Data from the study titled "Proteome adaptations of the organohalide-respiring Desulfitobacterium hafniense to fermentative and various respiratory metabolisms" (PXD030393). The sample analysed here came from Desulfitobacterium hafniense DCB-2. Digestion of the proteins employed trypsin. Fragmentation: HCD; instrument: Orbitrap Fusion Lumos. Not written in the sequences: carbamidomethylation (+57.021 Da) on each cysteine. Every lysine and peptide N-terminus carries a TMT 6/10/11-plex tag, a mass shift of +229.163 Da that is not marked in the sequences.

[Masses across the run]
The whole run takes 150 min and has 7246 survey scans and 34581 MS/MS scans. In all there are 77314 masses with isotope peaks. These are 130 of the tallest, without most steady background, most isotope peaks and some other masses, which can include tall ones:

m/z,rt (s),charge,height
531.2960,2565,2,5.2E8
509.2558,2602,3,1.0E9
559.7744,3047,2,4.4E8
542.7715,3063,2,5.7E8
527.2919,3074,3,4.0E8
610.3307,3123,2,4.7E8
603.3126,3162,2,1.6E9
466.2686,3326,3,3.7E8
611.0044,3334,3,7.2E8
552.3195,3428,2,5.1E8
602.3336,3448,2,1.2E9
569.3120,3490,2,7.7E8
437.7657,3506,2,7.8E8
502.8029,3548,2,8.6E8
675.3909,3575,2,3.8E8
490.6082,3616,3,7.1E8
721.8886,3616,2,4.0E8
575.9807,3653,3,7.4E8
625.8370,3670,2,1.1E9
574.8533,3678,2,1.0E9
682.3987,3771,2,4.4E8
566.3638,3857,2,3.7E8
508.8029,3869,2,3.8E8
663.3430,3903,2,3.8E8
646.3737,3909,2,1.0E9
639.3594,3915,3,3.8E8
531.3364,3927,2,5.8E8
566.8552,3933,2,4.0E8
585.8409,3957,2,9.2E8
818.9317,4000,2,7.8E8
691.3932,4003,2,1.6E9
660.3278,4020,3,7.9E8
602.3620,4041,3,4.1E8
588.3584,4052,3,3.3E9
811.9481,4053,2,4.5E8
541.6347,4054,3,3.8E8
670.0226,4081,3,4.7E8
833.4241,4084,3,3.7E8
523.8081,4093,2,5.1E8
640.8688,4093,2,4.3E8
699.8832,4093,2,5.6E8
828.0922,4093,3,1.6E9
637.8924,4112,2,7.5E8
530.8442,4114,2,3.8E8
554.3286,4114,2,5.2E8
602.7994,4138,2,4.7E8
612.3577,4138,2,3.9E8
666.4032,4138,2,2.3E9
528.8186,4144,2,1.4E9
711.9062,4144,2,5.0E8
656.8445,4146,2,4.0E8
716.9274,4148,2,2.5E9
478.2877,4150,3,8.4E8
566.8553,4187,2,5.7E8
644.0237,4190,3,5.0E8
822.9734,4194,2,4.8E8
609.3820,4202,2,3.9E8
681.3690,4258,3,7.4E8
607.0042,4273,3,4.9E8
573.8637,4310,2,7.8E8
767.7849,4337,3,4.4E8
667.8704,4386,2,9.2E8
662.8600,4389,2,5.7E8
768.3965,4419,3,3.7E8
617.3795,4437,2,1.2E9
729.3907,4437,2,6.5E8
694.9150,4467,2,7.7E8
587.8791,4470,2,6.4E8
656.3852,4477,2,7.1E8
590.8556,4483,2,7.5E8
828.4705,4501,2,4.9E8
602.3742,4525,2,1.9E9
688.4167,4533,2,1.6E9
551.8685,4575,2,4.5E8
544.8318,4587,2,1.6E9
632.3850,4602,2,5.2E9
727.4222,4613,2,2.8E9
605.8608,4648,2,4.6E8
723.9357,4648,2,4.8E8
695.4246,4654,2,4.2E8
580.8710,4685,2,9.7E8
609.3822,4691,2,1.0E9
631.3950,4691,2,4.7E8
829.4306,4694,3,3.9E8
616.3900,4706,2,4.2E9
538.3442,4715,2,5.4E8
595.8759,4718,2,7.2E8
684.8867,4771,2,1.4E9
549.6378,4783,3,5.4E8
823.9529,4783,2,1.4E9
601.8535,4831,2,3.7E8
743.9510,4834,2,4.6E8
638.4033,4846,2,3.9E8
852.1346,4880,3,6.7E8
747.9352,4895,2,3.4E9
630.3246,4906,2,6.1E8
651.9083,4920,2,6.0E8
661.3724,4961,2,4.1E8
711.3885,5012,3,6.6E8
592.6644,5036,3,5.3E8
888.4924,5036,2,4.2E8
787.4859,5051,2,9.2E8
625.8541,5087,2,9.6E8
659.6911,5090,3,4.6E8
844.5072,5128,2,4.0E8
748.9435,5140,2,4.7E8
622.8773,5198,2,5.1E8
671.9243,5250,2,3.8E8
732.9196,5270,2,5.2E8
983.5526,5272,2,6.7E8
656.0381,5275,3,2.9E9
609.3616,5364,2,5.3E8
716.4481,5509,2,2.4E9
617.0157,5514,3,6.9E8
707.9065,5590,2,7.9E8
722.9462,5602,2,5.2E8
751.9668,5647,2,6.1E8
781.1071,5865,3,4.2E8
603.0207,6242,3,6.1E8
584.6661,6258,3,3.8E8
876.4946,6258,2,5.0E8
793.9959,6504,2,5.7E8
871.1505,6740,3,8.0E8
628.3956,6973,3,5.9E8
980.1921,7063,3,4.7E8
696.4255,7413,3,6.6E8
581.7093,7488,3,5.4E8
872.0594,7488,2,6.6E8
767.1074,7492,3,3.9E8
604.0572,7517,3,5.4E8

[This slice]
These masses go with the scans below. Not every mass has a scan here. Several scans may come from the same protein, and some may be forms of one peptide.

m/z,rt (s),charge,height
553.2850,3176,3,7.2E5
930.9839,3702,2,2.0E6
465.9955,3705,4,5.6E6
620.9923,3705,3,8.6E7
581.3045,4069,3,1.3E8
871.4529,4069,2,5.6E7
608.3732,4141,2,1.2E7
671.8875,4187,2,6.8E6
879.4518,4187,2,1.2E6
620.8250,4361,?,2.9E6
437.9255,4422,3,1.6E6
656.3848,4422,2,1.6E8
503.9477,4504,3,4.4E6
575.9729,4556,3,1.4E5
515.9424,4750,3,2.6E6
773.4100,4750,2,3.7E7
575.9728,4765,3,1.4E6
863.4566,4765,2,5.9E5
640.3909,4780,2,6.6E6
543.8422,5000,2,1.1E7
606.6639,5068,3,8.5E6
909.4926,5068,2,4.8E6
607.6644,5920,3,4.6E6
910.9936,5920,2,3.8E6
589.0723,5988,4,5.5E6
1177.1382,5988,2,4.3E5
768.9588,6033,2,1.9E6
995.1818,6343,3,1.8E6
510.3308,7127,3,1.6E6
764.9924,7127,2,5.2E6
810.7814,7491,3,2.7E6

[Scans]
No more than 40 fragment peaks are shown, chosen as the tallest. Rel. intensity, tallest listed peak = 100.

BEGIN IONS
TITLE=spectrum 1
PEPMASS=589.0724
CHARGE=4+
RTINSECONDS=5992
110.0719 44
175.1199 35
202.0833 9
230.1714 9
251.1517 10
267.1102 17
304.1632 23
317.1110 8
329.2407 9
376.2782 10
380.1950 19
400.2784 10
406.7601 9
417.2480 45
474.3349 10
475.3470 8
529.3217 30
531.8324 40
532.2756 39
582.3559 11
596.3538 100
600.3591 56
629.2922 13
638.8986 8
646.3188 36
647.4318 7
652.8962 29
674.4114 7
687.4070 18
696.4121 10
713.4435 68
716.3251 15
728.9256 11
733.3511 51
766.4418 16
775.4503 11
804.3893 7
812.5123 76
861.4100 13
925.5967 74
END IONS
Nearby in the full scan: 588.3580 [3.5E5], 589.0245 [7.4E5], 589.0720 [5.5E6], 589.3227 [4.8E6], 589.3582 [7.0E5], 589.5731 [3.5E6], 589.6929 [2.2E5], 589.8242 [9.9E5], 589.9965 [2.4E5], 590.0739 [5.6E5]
Sequences that fit:
- VAEALVLHEISTGASNDLER: firm
Peak labels: 110.07 is imm(H) | 175.12 is y1 | 202.08 is int. SN | 230.17 is intact tag | 251.15 is int. LH | 267.11 is int. HE | 304.16 is y2 | 317.11 is int. SND | 329.24 is b1 | 380.20 is int. LHE | 400.28 is b2 | 417.25 is y3 | 529.32 is b3 | 531.83 is b8^2 | 532.28 is y4 | 596.35 is b9^2 | 600.36 is b4 | 629.29 is y5-NH3 | 646.32 is y5 | 652.90 is b10^2 | 687.41 is b11-H2O^2 | 696.41 is b11^2 | 713.44 is b5 | 716.33 is y6-NH3 | 733.35 is y6 | 766.44 is b13-H2O^2 | 775.45 is b13^2 | 804.39 is y7 | 812.51 is b6 | 861.41 is y8 | 925.60 is b7

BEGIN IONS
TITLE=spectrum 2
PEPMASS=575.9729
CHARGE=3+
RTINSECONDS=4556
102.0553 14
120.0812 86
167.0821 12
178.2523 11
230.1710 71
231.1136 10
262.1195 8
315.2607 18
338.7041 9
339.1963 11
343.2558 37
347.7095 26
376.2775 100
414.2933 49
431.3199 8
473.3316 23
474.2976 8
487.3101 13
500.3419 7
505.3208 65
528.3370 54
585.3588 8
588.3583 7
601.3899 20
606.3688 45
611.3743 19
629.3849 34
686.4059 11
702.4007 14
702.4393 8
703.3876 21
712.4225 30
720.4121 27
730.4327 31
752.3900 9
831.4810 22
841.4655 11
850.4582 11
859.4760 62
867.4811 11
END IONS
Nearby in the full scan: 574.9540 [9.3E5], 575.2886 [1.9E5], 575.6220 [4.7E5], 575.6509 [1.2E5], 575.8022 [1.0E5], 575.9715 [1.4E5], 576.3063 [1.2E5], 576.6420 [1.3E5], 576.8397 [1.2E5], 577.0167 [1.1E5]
Sequences that fit:
- MIYDQM[+15.9949]PEPK: good
Peak labels: 102.06 is imm(E) | 230.17 is intact tag | 376.28 is y1 | 473.33 is y2 | 474.30 is b2 | 752.39 is b4

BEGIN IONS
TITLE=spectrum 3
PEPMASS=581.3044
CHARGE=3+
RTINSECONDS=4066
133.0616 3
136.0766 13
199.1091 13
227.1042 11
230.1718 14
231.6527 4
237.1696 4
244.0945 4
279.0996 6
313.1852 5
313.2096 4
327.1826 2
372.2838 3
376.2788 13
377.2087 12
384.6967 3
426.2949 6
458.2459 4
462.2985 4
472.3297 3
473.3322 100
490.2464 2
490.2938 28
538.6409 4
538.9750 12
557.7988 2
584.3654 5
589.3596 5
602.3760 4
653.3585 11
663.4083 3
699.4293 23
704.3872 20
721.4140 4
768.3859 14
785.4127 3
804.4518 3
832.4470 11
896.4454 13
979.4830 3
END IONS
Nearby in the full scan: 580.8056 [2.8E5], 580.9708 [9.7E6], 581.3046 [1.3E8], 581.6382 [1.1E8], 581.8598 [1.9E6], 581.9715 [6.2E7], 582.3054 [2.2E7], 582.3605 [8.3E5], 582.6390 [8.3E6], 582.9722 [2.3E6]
Against scan 2, this peptide measures about 15.99 Da heavier. Shared peaks include that scan's y1 and y2. Moved by the same mass: scan 2's b2 to 490.29, b4 to 768.39.
Sequences that fit:
- M[+15.9949]IYDQM[+15.9949]PEPK: firm
Peak labels: 136.08 is imm(Y) | 199.11 is int. PE-CO | 227.10 is int. PE | 230.17 is intact tag | 237.17 is y2^2 | 244.09 is int. DQ | 279.10 is int. YD | 376.28 is y1 | 377.21 is b1 | 426.29 is b2-CH4SO | 462.30 is a2 | 473.33 is y2 | 490.29 is b2 | 584.37 is y3-H2O | 589.36 is b3-CH4SO | 602.38 is y3 | 653.36 is b3 | 699.43 is y4 | 704.39 is b4-CH4SO | 768.39 is b4 | 832.45 is b5-CH4SO | 896.45 is b5 | 979.48 is b6-CH4SO

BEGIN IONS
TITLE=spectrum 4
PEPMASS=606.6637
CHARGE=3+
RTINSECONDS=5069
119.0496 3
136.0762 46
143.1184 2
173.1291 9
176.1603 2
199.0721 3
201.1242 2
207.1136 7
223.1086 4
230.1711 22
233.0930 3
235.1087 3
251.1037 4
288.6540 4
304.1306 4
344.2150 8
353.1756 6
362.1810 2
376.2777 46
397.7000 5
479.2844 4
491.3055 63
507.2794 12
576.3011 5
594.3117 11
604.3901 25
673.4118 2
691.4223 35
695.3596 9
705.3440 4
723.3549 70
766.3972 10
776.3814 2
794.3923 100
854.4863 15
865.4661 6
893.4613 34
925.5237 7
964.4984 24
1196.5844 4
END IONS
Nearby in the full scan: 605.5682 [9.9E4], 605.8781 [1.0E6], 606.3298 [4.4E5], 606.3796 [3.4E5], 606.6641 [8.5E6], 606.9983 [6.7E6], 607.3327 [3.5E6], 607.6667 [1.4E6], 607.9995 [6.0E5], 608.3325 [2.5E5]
Sequences that fit:
- NYSEAVAYSIDK: firm
Peak labels: 136.08 is imm(Y) | 173.13 is int. SI-CO | 201.12 is int. SI | 207.11 is int. AY-CO | 223.11 is int. YS-CO | 230.17 is intact tag | 233.09 is int. YS-H2O | 235.11 is int. AY | 251.10 is int. YS | 344.22 is b1 | 376.28 is y1 | 479.28 is a2 | 491.31 is y2 | 507.28 is b2 | 576.30 is b3-H2O | 594.31 is b3 | 604.39 is y3 | 673.41 is y4-H2O | 691.42 is y4 | 695.36 is a4 | 705.34 is b4-H2O | 723.35 is b4 | 766.40 is a5 | 776.38 is b5-H2O | 794.39 is b5 | 854.49 is y5 | 865.47 is a6 | 893.46 is b6 | 925.52 is y6 | 964.50 is b7 | 1196.58 is b9-H2O

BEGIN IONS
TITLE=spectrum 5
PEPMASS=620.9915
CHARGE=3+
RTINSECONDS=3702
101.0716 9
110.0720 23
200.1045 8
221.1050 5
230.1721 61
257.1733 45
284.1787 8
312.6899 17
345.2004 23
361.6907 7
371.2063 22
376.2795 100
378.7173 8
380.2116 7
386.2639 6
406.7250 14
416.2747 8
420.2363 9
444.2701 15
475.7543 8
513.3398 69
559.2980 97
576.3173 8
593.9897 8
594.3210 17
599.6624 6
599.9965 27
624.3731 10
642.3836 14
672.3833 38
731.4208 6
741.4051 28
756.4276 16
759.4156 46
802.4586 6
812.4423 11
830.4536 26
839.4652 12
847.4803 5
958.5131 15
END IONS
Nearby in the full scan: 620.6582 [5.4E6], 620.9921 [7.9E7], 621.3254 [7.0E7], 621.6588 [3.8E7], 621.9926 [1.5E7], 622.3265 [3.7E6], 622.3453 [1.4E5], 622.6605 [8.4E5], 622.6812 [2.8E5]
Sequences that fit:
- DVDLSAQM[+15.9949]NEHK: firm
Peak labels: 101.07 is imm(Q) | 110.07 is imm(H) | 200.10 is int. AQ | 230.17 is intact tag | 257.17 is y2^2 | 312.69 is y3-H2O^2 | 345.20 is b1 | 376.28 is y1 | 378.72 is y4^2 | 416.27 is a2 | 444.27 is b2 | 513.34 is y2 | 559.30 is b3 | 599.66 is prec-CH4SO^3 | 624.37 is y3-H2O | 642.38 is y3 | 672.38 is b4 | 731.42 is a5 | 741.41 is b5-H2O | 756.43 is y4 | 759.42 is b5 | 802.46 is a6 | 812.44 is b6-H2O | 830.45 is b6 | 839.47 is y5-CH4SO | 958.51 is b7

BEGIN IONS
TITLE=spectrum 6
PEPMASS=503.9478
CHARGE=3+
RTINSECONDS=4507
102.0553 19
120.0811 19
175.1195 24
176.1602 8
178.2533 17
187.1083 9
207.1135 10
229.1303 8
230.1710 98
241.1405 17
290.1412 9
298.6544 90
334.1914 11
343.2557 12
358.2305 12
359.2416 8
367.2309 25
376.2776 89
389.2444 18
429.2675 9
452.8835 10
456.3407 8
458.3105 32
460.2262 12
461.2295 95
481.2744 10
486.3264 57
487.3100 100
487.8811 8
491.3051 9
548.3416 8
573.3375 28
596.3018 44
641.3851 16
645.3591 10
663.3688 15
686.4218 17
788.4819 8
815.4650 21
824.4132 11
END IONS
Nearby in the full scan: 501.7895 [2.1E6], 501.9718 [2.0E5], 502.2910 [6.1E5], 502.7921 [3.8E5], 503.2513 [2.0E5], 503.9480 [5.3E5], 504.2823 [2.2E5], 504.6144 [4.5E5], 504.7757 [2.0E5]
Sequences that fit:
- HNDVELDVLAR: firm
Peak labels: 102.06 is imm(E) | 175.12 is y1 | 229.13 is y2-NH3 | 230.17 is intact tag | 241.14 is b2^2 | 290.14 is b3-NH3^2 | 298.65 is b3^2 | 359.24 is y3 | 367.23 is b1 | 458.31 is y4 | 481.27 is b2 | 573.34 is y5 | 596.30 is b3 | 686.42 is y6 | 815.47 is y7 | 824.41 is b5

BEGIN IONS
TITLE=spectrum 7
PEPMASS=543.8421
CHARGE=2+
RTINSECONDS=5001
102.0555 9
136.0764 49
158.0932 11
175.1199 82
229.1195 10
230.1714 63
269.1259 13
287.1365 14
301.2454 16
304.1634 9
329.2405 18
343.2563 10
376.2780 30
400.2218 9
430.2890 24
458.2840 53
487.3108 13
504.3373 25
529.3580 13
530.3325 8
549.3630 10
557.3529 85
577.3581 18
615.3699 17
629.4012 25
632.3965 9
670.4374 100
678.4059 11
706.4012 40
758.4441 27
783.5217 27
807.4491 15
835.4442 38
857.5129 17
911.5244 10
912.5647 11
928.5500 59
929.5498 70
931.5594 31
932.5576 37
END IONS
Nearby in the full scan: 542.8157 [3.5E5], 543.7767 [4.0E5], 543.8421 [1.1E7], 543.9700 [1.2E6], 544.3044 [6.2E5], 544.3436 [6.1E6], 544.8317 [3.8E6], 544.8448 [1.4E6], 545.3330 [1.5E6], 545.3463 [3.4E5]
Sequences that fit:
- VEVLIER: good
Peak labels: 102.06 is imm(E) | 158.09 is y1-NH3 | 175.12 is y1 | 229.12 is int. EV | 230.17 is intact tag | 287.14 is y2-NH3 | 301.25 is a1 | 304.16 is y2 | 329.24 is b1 | 400.22 is y3-NH3 | 430.29 is a2 | 458.28 is b2 | 529.36 is a3 | 530.33 is y4 | 557.35 is b3 | 629.40 is y5 | 670.44 is b4 | 758.44 is y6 | 783.52 is b5 | 912.56 is b6

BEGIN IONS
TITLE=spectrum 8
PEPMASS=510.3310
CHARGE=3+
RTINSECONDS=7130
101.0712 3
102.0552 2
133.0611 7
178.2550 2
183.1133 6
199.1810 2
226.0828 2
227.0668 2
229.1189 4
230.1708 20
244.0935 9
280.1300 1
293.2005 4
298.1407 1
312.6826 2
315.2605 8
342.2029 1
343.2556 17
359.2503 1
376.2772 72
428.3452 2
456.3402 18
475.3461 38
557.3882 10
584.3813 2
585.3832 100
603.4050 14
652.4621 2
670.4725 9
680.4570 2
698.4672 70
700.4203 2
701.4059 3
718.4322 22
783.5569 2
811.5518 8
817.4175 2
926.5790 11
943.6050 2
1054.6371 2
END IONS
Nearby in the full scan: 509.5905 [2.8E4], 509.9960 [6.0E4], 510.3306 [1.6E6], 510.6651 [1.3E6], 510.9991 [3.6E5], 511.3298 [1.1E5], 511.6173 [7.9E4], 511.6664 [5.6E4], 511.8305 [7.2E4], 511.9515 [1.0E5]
Sequences that fit:
- ILELIDQVK: firm
Peak labels: 101.07 is imm(Q) | 102.06 is imm(E) | 229.12 is int. ID | 230.17 is intact tag | 244.09 is int. DQ | 315.26 is a1 | 342.20 is int. LID | 343.26 is b1 | 359.25 is y1-NH3 | 376.28 is y1 | 428.35 is a2 | 456.34 is b2 | 475.35 is y2 | 557.39 is a3 | 585.38 is b3 | 603.41 is y3 | 670.47 is a4 | 680.46 is b4-H2O | 698.47 is b4 | 700.42 is y4-H2O | 701.41 is y4-NH3 | 718.43 is y4 | 783.56 is a5 | 811.55 is b5 | 926.58 is b6 | 1054.64 is b7

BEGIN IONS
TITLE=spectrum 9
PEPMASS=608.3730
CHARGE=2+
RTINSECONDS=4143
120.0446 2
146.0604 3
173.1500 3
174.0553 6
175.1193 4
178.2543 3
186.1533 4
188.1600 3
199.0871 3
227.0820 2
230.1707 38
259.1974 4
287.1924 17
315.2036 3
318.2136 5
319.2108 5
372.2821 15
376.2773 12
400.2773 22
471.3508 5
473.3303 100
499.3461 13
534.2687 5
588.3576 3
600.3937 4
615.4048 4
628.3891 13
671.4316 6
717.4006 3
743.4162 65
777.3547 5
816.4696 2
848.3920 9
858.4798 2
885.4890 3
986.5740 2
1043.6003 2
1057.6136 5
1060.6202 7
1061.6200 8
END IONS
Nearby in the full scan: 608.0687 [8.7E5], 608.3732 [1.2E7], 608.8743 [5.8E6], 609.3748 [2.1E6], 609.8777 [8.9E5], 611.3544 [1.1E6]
Sequences that fit:
- GLVEDPK: firm
Peak labels: 230.17 is intact tag | 259.20 is a1 | 287.19 is b1 | 372.28 is a2 | 376.28 is y1 | 400.28 is b2 | 471.35 is a3 | 473.33 is y2 | 499.35 is b3 | 588.36 is y3 | 600.39 is a4 | 628.39 is b4 | 717.40 is y4 | 743.42 is b5 | 816.47 is y5

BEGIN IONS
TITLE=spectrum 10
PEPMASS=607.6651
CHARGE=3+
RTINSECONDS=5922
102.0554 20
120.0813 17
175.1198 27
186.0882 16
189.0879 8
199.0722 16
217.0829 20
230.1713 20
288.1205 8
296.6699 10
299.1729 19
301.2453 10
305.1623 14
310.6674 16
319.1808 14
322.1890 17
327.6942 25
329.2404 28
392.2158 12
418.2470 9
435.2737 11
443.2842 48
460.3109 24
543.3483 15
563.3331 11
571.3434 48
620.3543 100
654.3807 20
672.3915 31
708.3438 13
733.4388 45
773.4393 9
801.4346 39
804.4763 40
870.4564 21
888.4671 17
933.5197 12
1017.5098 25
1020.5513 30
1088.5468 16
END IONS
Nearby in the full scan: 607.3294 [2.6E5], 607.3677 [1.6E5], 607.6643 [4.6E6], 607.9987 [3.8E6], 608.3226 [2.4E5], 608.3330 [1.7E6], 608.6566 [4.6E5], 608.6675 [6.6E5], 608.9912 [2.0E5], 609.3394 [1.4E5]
Sequences that fit:
- VNQTESEALGQLFR: firm
Peak labels: 102.06 is imm(E) | 120.08 is imm(F) | 175.12 is y1 | 186.09 is int. GQ | 189.09 is int. ES-CO | 199.07 is int. ES-H2O | 217.08 is int. ES | 230.17 is intact tag | 288.12 is int. SEA | 299.17 is int. LGQ | 301.25 is a1 | 305.16 is y2-NH3 | 322.19 is y2 | 329.24 is b1 | 418.25 is y3-NH3 | 435.27 is y3 | 443.28 is b2 | 543.35 is a3 | 563.33 is y4 | 571.34 is b3 | 620.35 is y5 | 654.38 is b4-H2O | 672.39 is b4 | 733.44 is y6 | 773.44 is a5 | 801.43 is b5 | 804.48 is y7 | 870.46 is b6-H2O | 888.47 is b6 | 933.52 is y8 | 1017.51 is b7 | 1020.55 is y9 | 1088.55 is b8

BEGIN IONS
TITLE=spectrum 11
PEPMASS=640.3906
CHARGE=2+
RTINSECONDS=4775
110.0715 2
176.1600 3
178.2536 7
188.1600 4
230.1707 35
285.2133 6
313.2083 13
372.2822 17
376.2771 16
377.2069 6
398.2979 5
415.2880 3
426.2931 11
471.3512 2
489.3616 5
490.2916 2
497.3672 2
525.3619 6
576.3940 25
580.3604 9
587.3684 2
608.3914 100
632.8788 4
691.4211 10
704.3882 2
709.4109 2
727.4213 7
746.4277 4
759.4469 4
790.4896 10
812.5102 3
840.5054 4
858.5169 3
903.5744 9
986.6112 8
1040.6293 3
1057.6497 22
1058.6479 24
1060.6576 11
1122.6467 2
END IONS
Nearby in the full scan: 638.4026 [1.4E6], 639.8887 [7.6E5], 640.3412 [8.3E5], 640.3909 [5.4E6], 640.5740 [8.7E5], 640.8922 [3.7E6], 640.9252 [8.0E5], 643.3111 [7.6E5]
Sequences that fit:
- M[+15.9949]IVDSLK: firm
Peak labels: 230.17 is intact tag | 376.28 is y1 | 377.21 is b1 | 426.29 is b2-CH4SO | 471.35 is y2-H2O | 489.36 is y2 | 490.29 is b2 | 525.36 is b3-CH4SO | 576.39 is y3 | 608.39 is prec-CH4SO^2 | 691.42 is y4 | 704.39 is b4 | 727.42 is b5-CH4SO | 790.49 is y5 | 840.51 is b6-CH4SO | 903.57 is y6

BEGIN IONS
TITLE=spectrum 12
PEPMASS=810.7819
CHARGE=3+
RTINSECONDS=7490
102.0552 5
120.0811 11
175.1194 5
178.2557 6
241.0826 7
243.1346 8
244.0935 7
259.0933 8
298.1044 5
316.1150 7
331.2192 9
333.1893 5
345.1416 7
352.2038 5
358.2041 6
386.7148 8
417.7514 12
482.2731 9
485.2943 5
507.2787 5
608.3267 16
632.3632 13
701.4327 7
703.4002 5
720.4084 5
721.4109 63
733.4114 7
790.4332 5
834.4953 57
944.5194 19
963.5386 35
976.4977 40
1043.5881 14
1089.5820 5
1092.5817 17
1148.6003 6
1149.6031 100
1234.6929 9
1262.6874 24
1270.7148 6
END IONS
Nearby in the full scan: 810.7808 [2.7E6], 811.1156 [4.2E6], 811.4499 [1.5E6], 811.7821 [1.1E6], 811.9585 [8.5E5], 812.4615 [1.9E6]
Sequences that fit:
- TPGFTGADLANLVNEAALLSAR: firm
Peak labels: 102.06 is imm(E) | 120.08 is imm(F) | 175.12 is y1 | 244.09 is int. GAD | 331.22 is b1 | 333.19 is y3 | 345.14 is int. TGAD | 485.29 is b3 | 632.36 is b4 | 701.43 is y7 | 733.41 is b5 | 790.43 is b6 | 944.52 is y9 | 976.50 is b8 | 1043.59 is y10 | 1089.58 is b9 | 1270.71 is y12

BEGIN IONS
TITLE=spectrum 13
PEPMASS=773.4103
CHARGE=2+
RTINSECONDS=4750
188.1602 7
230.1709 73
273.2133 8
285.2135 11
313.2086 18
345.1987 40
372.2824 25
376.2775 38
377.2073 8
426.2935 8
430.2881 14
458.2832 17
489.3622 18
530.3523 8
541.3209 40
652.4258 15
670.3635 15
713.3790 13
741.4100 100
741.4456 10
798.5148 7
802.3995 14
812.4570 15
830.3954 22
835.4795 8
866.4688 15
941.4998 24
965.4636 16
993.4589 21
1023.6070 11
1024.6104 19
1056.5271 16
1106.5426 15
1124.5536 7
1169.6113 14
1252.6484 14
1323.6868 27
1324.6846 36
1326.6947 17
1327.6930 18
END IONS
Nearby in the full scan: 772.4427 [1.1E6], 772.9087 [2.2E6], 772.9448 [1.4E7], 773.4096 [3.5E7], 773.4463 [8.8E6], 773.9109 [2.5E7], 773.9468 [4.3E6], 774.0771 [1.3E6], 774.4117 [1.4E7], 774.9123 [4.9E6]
Sequences that fit:
- M[+15.9949]IDECYLK: firm
Peak labels: 230.17 is intact tag | 376.28 is y1 | 377.21 is b1 | 426.29 is b2-CH4SO | 489.36 is y2 | 541.32 is b3-CH4SO | 652.43 is y3 | 670.36 is b4-CH4SO | 741.41 is prec-CH4SO^2 | 812.46 is y4 | 830.40 is b5-CH4SO | 941.50 is y5 | 993.46 is b6-CH4SO | 1056.53 is y6 | 1106.54 is b7-CH4SO | 1169.61 is y7

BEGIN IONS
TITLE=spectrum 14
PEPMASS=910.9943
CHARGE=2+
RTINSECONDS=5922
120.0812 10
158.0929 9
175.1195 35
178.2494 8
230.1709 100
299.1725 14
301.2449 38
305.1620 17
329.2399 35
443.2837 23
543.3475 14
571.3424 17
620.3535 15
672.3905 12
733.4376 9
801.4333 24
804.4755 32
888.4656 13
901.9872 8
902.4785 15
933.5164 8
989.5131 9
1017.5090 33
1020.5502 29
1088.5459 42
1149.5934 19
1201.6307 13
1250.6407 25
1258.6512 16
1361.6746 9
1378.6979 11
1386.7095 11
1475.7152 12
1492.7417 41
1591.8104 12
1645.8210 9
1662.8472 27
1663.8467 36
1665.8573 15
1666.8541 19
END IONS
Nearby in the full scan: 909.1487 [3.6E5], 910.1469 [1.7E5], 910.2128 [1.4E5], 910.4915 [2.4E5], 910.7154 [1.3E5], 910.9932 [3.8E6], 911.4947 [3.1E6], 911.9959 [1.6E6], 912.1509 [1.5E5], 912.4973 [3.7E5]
Same neutral mass as scan 10, in a different charge state and at about the same time. The peaks in common include scan 10's b7, b8, y1, y5, y6, y7, y8 and y9.
Sequences that fit:
- VNQTESEALGQLFR: firm
Peak labels: 120.08 is imm(F) | 158.09 is y1-NH3 | 175.12 is y1 | 230.17 is intact tag | 299.17 is int. LGQ | 301.24 is a1 | 305.16 is y2-NH3 | 329.24 is b1 | 443.28 is b2 | 543.35 is a3 | 571.34 is b3 | 620.35 is y5 | 672.39 is b4 | 733.44 is y6 | 801.43 is b5 | 804.48 is y7 | 888.47 is b6 | 901.99 is prec-H2O^2 | 902.48 is prec-NH3^2 | 933.52 is y8 | 989.51 is a7 | 1017.51 is b7 | 1020.55 is y9 | 1088.55 is b8 | 1149.59 is y10 | 1201.63 is b9 | 1250.64 is y11 | 1258.65 is b10 | 1361.67 is y12-NH3 | 1378.70 is y12 | 1386.71 is b11 | 1475.72 is y13-NH3 | 1492.74 is y13

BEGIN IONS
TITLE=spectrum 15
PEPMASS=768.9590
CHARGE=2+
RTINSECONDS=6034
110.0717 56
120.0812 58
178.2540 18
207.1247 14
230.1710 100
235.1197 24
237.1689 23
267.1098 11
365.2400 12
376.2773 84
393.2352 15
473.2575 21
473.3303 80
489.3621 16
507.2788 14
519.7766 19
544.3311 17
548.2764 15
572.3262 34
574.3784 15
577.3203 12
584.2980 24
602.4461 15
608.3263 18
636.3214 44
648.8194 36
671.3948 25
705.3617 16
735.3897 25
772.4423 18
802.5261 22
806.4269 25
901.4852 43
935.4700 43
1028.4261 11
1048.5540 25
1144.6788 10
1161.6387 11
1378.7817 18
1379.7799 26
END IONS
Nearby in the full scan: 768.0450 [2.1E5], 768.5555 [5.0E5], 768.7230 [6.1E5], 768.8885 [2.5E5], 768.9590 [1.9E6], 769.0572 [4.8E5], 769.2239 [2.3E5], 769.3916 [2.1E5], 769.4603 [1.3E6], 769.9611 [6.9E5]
Sequences that fit:
- YNEVAELLK: firm
Peak labels: 230.17 is intact tag | 365.24 is a1 | 376.28 is y1 | 393.24 is b1 | 489.36 is y2 | 507.28 is b2 | 602.45 is y3 | 608.33 is a3 | 636.32 is b3 | 735.39 is b4 | 802.53 is y5 | 806.43 is b5 | 935.47 is b6 | 1048.55 is b7 | 1144.68 is y8 | 1161.64 is b8

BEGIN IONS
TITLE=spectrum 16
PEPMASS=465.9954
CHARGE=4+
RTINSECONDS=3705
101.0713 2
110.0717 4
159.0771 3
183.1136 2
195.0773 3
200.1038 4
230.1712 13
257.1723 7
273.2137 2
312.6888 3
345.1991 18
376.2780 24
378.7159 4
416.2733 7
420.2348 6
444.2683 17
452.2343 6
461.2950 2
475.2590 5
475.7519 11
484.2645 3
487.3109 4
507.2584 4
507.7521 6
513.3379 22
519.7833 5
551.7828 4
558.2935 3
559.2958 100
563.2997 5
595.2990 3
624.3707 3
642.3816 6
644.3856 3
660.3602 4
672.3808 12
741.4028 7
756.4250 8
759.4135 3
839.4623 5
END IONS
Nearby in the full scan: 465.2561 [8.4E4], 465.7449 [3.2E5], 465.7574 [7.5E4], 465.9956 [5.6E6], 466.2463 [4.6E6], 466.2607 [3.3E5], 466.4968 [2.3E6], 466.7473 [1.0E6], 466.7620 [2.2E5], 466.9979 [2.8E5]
Same neutral mass as scan 5, in a different charge state and at about the same time. The peaks in common include scan 5's b4, b5, y1, y2, y2^2, y3, y4 and y4^2.
Sequences that fit:
- DVDLSAQM[+15.9949]NEHK: firm
Peak labels: 101.07 is imm(Q) | 110.07 is imm(H) | 159.08 is int. SA | 200.10 is int. AQ | 230.17 is intact tag | 257.17 is y2^2 | 312.69 is y3-H2O^2 | 345.20 is b1 | 376.28 is y1 | 378.72 is y4^2 | 416.27 is a2 | 420.23 is y5-CH4SO^2 | 444.27 is b2 | 452.23 is y5^2 | 507.26 is y6-H2O^2 | 507.75 is y6-NH3^2 | 513.34 is y2 | 519.78 is y7-CH4SO^2 | 551.78 is y7^2 | 559.30 is b3 | 563.30 is y8-CH4SO^2 | 595.30 is y8^2 | 624.37 is y3-H2O | 642.38 is y3 | 644.39 is a4 | 672.38 is b4 | 741.40 is b5-H2O | 756.43 is y4 | 759.41 is b5 | 839.46 is y5-CH4SO

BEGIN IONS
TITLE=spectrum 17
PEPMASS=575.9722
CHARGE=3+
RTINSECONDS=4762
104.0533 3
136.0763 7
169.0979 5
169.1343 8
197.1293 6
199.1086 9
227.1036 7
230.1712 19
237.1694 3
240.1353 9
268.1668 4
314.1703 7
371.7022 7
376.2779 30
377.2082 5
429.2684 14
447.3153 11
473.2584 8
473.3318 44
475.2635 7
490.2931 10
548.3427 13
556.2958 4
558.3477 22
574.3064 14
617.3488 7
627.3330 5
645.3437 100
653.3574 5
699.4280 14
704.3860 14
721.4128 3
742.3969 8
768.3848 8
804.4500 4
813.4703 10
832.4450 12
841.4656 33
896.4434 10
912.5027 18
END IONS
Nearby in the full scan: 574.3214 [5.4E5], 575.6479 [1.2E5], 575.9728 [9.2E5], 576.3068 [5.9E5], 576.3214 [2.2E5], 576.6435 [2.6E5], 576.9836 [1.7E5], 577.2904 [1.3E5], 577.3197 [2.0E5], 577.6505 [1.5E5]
Compared with scan 3, this peptide measures about 16.00 Da lighter. The peaks in common include that scan's b2, b3, b4, b5, y1, y2, y2^2 and y4.
Sequences that fit:
- M[+15.9949]IYDQMPEPK: firm
Peak labels: 104.05 is imm(M) | 136.08 is imm(Y) | 230.17 is intact tag | 237.17 is y2^2 | 376.28 is y1 | 377.21 is b1 | 473.33 is y2 | 490.29 is b2 | 653.36 is b3 | 699.43 is y4 | 704.39 is b4-CH4SO | 768.38 is b4 | 832.45 is b5-CH4SO | 896.44 is b5

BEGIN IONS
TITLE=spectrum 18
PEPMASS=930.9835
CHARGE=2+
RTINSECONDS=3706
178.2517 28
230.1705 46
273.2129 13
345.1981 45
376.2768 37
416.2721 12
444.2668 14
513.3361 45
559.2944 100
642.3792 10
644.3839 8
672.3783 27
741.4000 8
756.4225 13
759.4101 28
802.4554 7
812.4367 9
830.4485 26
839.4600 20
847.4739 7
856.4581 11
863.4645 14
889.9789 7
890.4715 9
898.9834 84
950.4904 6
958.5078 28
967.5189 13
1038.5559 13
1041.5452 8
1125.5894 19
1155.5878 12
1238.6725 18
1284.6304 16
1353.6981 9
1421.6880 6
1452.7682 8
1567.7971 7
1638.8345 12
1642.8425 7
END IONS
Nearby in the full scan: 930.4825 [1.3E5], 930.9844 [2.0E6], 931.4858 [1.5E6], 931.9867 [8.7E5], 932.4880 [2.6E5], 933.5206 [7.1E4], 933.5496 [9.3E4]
The same neutral mass as scan 16, in a different charge state and at about the same time. Recurring here: that scan's b2, b3, b4, b5, y1, y2, y3 and y4.
Sequences that fit:
- DVDLSAQM[+15.9949]NEHK: firm
Peak labels: 230.17 is intact tag | 345.20 is b1 | 376.28 is y1 | 416.27 is a2 | 444.27 is b2 | 513.34 is y2 | 559.29 is b3 | 642.38 is y3 | 644.38 is a4 | 672.38 is b4 | 741.40 is b5-H2O | 756.42 is y4 | 759.41 is b5 | 802.46 is a6 | 812.44 is b6-H2O | 830.45 is b6 | 839.46 is y5-CH4SO | 898.98 is prec-CH4SO^2 | 958.51 is b7 | 967.52 is y6-CH4SO | 1038.56 is y7-CH4SO | 1041.55 is b8-CH4SO | 1125.59 is y8-CH4SO | 1155.59 is b9-CH4SO | 1238.67 is y9-CH4SO | 1284.63 is b10-CH4SO | 1353.70 is y10-CH4SO | 1421.69 is b11-CH4SO | 1452.77 is y11-CH4SO

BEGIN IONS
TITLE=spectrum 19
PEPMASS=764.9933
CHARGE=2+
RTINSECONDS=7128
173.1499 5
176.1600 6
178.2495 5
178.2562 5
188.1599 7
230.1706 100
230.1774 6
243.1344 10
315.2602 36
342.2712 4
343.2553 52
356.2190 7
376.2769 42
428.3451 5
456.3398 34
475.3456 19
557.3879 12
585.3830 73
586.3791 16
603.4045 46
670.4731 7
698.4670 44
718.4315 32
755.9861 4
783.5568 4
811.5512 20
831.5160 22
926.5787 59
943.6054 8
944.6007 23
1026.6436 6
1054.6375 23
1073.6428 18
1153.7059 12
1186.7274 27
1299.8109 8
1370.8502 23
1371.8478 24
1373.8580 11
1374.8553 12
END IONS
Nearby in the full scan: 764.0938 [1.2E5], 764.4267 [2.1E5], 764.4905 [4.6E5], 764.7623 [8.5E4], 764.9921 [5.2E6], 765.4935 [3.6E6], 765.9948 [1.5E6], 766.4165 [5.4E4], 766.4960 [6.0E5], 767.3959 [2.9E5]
The same neutral mass as scan 8, in a different charge state and at about the same time. Shared peaks include that scan's b4, b5, b6, b7, y1, y2, y3 and y4.
Sequences that fit:
- ILELIDQVK: firm
Peak labels: 230.17 is intact tag | 243.13 is int. LE | 315.26 is a1 | 343.26 is b1 | 356.22 is int. LEL | 376.28 is y1 | 428.35 is a2 | 456.34 is b2 | 475.35 is y2 | 557.39 is a3 | 585.38 is b3 | 586.38 is y3-NH3 | 603.40 is y3 | 670.47 is a4 | 698.47 is b4 | 718.43 is y4 | 755.99 is prec-H2O^2 | 783.56 is a5 | 811.55 is b5 | 831.52 is y5 | 926.58 is b6 | 944.60 is y6 | 1026.64 is a7 | 1054.64 is b7 | 1073.64 is y7 | 1153.71 is b8 | 1186.73 is y8

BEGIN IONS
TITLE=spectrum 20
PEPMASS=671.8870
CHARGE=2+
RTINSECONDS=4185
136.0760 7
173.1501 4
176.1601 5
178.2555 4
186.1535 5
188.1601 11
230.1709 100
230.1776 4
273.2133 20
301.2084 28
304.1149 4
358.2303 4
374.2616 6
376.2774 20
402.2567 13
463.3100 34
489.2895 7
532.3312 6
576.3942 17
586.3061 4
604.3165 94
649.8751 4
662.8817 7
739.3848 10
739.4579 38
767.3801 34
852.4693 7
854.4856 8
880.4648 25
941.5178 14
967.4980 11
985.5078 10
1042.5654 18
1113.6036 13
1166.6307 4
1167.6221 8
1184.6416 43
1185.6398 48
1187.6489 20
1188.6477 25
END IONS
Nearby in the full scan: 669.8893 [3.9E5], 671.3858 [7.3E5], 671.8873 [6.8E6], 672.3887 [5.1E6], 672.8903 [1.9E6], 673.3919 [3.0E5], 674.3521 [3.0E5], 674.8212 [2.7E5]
Sequences that fit:
- ATSDYLSK: firm
Peak labels: 136.08 is imm(Y) | 230.17 is intact tag | 273.21 is a1 | 301.21 is b1 | 304.11 is int. TSD | 374.26 is a2 | 376.28 is y1 | 402.26 is b2 | 463.31 is y2 | 489.29 is b3 | 576.39 is y3 | 586.31 is b4-H2O | 604.32 is b4 | 662.88 is prec-H2O^2 | 739.38 is a5 | 739.46 is y4 | 767.38 is b5 | 852.47 is a6 | 854.49 is y5 | 880.46 is b6 | 941.52 is y6 | 967.50 is b7 | 1042.57 is y7

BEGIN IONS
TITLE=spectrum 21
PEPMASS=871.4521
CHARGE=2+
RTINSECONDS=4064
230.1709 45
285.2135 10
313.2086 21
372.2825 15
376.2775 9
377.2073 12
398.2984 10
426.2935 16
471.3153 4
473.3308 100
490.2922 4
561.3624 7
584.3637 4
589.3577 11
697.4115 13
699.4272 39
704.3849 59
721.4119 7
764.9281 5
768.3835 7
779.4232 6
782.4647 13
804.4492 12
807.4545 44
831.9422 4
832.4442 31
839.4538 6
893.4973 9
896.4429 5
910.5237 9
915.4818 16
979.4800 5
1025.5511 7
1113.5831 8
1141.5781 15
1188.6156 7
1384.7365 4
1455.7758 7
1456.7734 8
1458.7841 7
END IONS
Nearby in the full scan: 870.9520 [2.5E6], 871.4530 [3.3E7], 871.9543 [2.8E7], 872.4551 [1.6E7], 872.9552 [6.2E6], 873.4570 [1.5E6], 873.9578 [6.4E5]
Same neutral mass as scan 3, in a different charge state and at about the same time. The peaks in common include scan 3's b1, b2, b4, b5, y1, y2 and y4.
Sequences that fit:
- M[+15.9949]IYDQM[+15.9949]PEPK: firm
Peak labels: 230.17 is intact tag | 376.28 is y1 | 377.21 is b1 | 426.29 is b2-CH4SO | 473.33 is y2 | 490.29 is b2 | 584.36 is y3-H2O | 589.36 is b3-CH4SO | 699.43 is y4 | 704.38 is b4-CH4SO | 768.38 is b4 | 782.46 is y5-CH4SO | 832.44 is b5-CH4SO | 839.45 is prec-CH4SO^2 | 896.44 is b5 | 910.52 is y6-CH4SO | 979.48 is b6-CH4SO | 1025.55 is y7-CH4SO | 1188.62 is y8-CH4SO

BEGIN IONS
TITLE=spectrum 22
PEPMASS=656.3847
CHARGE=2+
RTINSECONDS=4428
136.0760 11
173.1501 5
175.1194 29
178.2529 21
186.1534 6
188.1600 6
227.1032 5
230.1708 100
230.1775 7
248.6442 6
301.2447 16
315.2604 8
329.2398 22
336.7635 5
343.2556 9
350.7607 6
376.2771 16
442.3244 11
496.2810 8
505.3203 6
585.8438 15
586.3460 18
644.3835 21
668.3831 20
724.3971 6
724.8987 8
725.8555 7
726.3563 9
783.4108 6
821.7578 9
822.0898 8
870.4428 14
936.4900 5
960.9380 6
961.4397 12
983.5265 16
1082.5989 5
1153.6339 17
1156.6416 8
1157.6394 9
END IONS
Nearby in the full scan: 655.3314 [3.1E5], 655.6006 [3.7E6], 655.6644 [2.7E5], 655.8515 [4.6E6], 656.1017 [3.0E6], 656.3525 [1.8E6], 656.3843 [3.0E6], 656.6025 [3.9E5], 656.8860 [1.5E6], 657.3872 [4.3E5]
Sequences that fit:
- VISDYEK: firm
Peak labels: 136.08 is imm(Y) | 230.17 is intact tag | 301.24 is a1 | 329.24 is b1 | 376.28 is y1 | 442.32 is b2 | 505.32 is y2 | 644.38 is b4 | 668.38 is y3 | 783.41 is y4 | 870.44 is y5 | 936.49 is b6 | 983.53 is y6

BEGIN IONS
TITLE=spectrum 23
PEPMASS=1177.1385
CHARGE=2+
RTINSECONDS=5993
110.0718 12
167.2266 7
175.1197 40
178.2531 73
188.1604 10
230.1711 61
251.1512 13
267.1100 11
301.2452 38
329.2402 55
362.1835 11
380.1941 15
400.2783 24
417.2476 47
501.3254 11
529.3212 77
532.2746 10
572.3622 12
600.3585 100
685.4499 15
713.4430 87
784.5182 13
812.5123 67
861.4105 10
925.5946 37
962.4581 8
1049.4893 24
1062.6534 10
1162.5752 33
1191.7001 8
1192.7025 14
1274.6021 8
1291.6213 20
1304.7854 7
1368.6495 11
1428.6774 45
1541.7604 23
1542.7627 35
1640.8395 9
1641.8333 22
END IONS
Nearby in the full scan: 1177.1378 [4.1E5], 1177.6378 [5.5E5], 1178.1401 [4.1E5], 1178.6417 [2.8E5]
Same neutral mass as scan 1, at another charge and at about the same time. The peaks in common include scan 1's b4, b5, b6, b7, y1, y3, y4 and y8.
Sequences that fit:
- VAEALVLHEISTGASNDLER: firm
Peak labels: 110.07 is imm(H) | 175.12 is y1 | 230.17 is intact tag | 251.15 is int. LH | 267.11 is int. HE | 301.25 is a1 | 329.24 is b1 | 362.18 is int. LHE-H2O | 380.19 is int. LHE | 400.28 is b2 | 417.25 is y3 | 501.33 is a3 | 529.32 is b3 | 532.27 is y4 | 572.36 is a4 | 600.36 is b4 | 685.45 is a5 | 713.44 is b5 | 784.52 is a6 | 812.51 is b6 | 861.41 is y8 | 925.59 is b7 | 962.46 is y9 | 1049.49 is y10 | 1062.65 is b8 | 1162.58 is y11 | 1191.70 is b9 | 1274.60 is y12-NH3 | 1291.62 is y12 | 1304.79 is b10 | 1428.68 is y13 | 1541.76 is y14 | 1542.76 is y14 M+1 | 1640.84 is y15

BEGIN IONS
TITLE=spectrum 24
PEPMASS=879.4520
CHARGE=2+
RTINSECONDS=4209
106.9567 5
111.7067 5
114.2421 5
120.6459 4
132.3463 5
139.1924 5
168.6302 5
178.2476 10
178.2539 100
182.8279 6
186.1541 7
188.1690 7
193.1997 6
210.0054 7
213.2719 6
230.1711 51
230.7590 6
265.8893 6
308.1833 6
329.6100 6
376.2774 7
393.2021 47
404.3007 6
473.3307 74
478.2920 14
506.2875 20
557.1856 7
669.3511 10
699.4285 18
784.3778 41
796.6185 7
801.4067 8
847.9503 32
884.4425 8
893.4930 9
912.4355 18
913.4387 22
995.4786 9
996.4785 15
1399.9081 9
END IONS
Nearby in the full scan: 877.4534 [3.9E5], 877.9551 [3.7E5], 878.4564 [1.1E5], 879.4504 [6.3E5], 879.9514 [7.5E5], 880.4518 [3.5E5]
Relative to scan 3, this peptide measures about 16.00 Da heavier. Shared peaks include that scan's y1, y2 and y4. Shifted by that mass: scan 3's b1 to 393.20, b2 to 506.29, b3 to 669.35, b4 to 784.38, b5 to 912.44.
Sequences that fit:
- M[+31.9898]IYDQM[+15.9949]PEPK: good
Peak labels: 230.17 is intact tag | 376.28 is y1 | 393.20 is b1 | 473.33 is y2 | 478.29 is a2 | 506.29 is b2 | 669.35 is b3 | 699.43 is y4 | 784.38 is b4 | 884.44 is a5 | 912.44 is b5 | 995.48 is b6-CH4SO

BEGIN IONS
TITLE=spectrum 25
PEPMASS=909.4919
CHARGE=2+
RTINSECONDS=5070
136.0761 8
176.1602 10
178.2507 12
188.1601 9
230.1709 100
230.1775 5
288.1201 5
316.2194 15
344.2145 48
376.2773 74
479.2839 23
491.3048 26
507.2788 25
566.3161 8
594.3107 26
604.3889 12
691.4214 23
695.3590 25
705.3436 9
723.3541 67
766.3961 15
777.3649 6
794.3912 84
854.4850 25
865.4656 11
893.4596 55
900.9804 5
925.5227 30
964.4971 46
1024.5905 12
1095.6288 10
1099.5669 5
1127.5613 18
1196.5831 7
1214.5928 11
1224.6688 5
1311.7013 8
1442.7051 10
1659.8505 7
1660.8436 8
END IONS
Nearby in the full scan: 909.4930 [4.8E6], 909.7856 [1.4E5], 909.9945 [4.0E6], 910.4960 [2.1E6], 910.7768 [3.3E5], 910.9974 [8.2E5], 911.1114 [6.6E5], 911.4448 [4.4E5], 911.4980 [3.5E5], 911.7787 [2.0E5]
Same neutral mass as scan 4, at another charge and at about the same time. Shared peaks include that scan's b6, b7, y1, y2, y3, y4, y5 and y6.
Sequences that fit:
- NYSEAVAYSIDK: firm
Peak labels: 136.08 is imm(Y) | 230.17 is intact tag | 288.12 is int. SEA | 316.22 is a1 | 344.21 is b1 | 376.28 is y1 | 479.28 is a2 | 491.30 is y2 | 507.28 is b2 | 566.32 is a3 | 594.31 is b3 | 604.39 is y3 | 691.42 is y4 | 695.36 is a4 | 705.34 is b4-H2O | 723.35 is b4 | 766.40 is a5 | 777.36 is b5-NH3 | 794.39 is b5 | 854.49 is y5 | 865.47 is a6 | 893.46 is b6 | 900.98 is prec-NH3^2 | 925.52 is y6 | 964.50 is b7 | 1024.59 is y7 | 1095.63 is y8 | 1099.57 is a8 | 1127.56 is b8 | 1196.58 is b9-H2O | 1214.59 is b9 | 1224.67 is y9 | 1311.70 is y10 | 1442.71 is b11

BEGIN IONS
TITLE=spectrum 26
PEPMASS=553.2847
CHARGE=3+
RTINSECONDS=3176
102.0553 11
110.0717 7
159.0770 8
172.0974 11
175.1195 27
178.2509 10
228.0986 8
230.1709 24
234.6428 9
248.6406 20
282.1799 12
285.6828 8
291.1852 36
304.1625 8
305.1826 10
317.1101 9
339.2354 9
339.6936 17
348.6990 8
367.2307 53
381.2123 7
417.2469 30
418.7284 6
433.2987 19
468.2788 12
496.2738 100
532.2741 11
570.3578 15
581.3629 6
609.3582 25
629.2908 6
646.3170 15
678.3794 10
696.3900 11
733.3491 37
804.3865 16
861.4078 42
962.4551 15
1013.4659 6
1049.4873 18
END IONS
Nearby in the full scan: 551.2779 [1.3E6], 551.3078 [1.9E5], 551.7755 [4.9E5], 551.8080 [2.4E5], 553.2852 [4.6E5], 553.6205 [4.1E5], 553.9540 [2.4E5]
Against scan 1, this peptide measures about 695.43 Da lighter. The peaks in common include that scan's y1, y2, y3, y4, y5, y6, y7 and y8. Shifted by that mass, divided by the ion's charge: that scan's b9^2 to 248.64 (b2^2 here), b10^2 to 305.18 (b3^2 here), b11^2 to 348.70 (b4^2 here).
Sequences that fit:
- HEISTGASNDLER: firm
Peak labels: 102.06 is imm(E) | 110.07 is imm(H) | 159.08 is int. TG | 175.12 is y1 | 230.17 is intact tag | 248.64 is b2^2 | 304.16 is y2 | 305.18 is b3^2 | 317.11 is int. SND | 339.24 is a1 | 339.69 is b4-H2O^2 | 348.70 is b4^2 | 367.23 is b1 | 417.25 is y3 | 418.73 is b6-H2O^2 | 468.28 is a2 | 496.27 is b2 | 532.27 is y4 | 581.36 is a3 | 609.36 is b3 | 629.29 is y5-NH3 | 646.32 is y5 | 678.38 is b4-H2O | 696.39 is b4 | 733.35 is y6 | 804.39 is y7 | 861.41 is y8 | 962.46 is y9 | 1049.49 is y10

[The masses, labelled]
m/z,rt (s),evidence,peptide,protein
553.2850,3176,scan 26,HEISTGASNDLER,ftsH
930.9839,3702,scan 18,DVDLSAQM[+15.9949]NEHK,ftsH
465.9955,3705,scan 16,DVDLSAQM[+15.9949]NEHK,ftsH
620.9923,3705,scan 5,DVDLSAQM[+15.9949]NEHK,ftsH
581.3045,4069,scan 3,M[+15.9949]IYDQM[+15.9949]PEPK,nuoB
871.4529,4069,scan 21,M[+15.9949]IYDQM[+15.9949]PEPK,nuoB
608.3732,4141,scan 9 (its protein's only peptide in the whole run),GLVEDPK,speH (rests on one peptide)
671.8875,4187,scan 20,ATSDYLSK,secY
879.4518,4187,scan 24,M[+31.9898]IYDQM[+15.9949]PEPK,nuoB
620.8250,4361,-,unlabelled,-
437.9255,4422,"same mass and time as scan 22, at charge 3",VISDYEK,ftsH
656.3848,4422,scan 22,VISDYEK,ftsH
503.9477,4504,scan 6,HNDVELDVLAR,ftsH
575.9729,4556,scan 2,MIYDQM[+15.9949]PEPK,nuoB
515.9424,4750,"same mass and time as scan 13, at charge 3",M[+15.9949]IDECYLK,ftsH
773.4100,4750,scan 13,M[+15.9949]IDECYLK,ftsH
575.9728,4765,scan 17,M[+15.9949]IYDQMPEPK,nuoB
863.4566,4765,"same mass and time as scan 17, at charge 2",M[+15.9949]IYDQMPEPK,nuoB
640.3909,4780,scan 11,M[+15.9949]IVDSLK,secY
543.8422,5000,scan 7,VEVLIER,Threonylcarbamoyladenosine tRNA methylthiotransferase MtaB (B8FUN0)
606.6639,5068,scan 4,NYSEAVAYSIDK,ftsH
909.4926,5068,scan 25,NYSEAVAYSIDK,ftsH
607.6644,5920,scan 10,VNQTESEALGQLFR,Threonylcarbamoyladenosine tRNA methylthiotransferase MtaB (B8FUN0)
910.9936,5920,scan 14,VNQTESEALGQLFR,Threonylcarbamoyladenosine tRNA methylthiotransferase MtaB (B8FUN0)
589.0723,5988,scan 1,VAEALVLHEISTGASNDLER,ftsH
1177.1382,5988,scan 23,VAEALVLHEISTGASNDLER,ftsH
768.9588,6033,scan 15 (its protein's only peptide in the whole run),YNEVAELLK,"Transcriptional regulator, ArsR family (B8FP33) (rests on one peptide)"
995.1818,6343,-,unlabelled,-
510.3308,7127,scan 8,ILELIDQVK,Threonylcarbamoyladenosine tRNA methylthiotransferase MtaB (B8FUN0)
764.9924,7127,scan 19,ILELIDQVK,Threonylcarbamoyladenosine tRNA methylthiotransferase MtaB (B8FUN0)
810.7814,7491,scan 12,TPGFTGADLANLVNEAALLSAR,ftsH

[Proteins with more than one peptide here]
- Scans 1, 4, 5, 6, 12, 13, 16, 18, 22, 23, 25 and 26: 8 peptides of ATP-dependent zinc metalloprotease FtsH (ftsH, B8FZD0). These scans cover residues 80-91, 346-356, 358-379, 407-413, 479-498, 539-550 and 555-562 of its 657 residues.
- Scans 7, 8, 10, 14 and 19: 3 peptides of Threonylcarbamoyladenosine tRNA methylthiotransferase MtaB (Dhaf_4295, B8FUN0). These scans cover residues 21-34, 113-121 and 387-393 of its 439 residues.
- Scans 11 and 20: 2 peptides of Protein translocase subunit SecY (secY, B8G1Y6). These scans cover residues 1-7 and 355-362 of its 429 residues.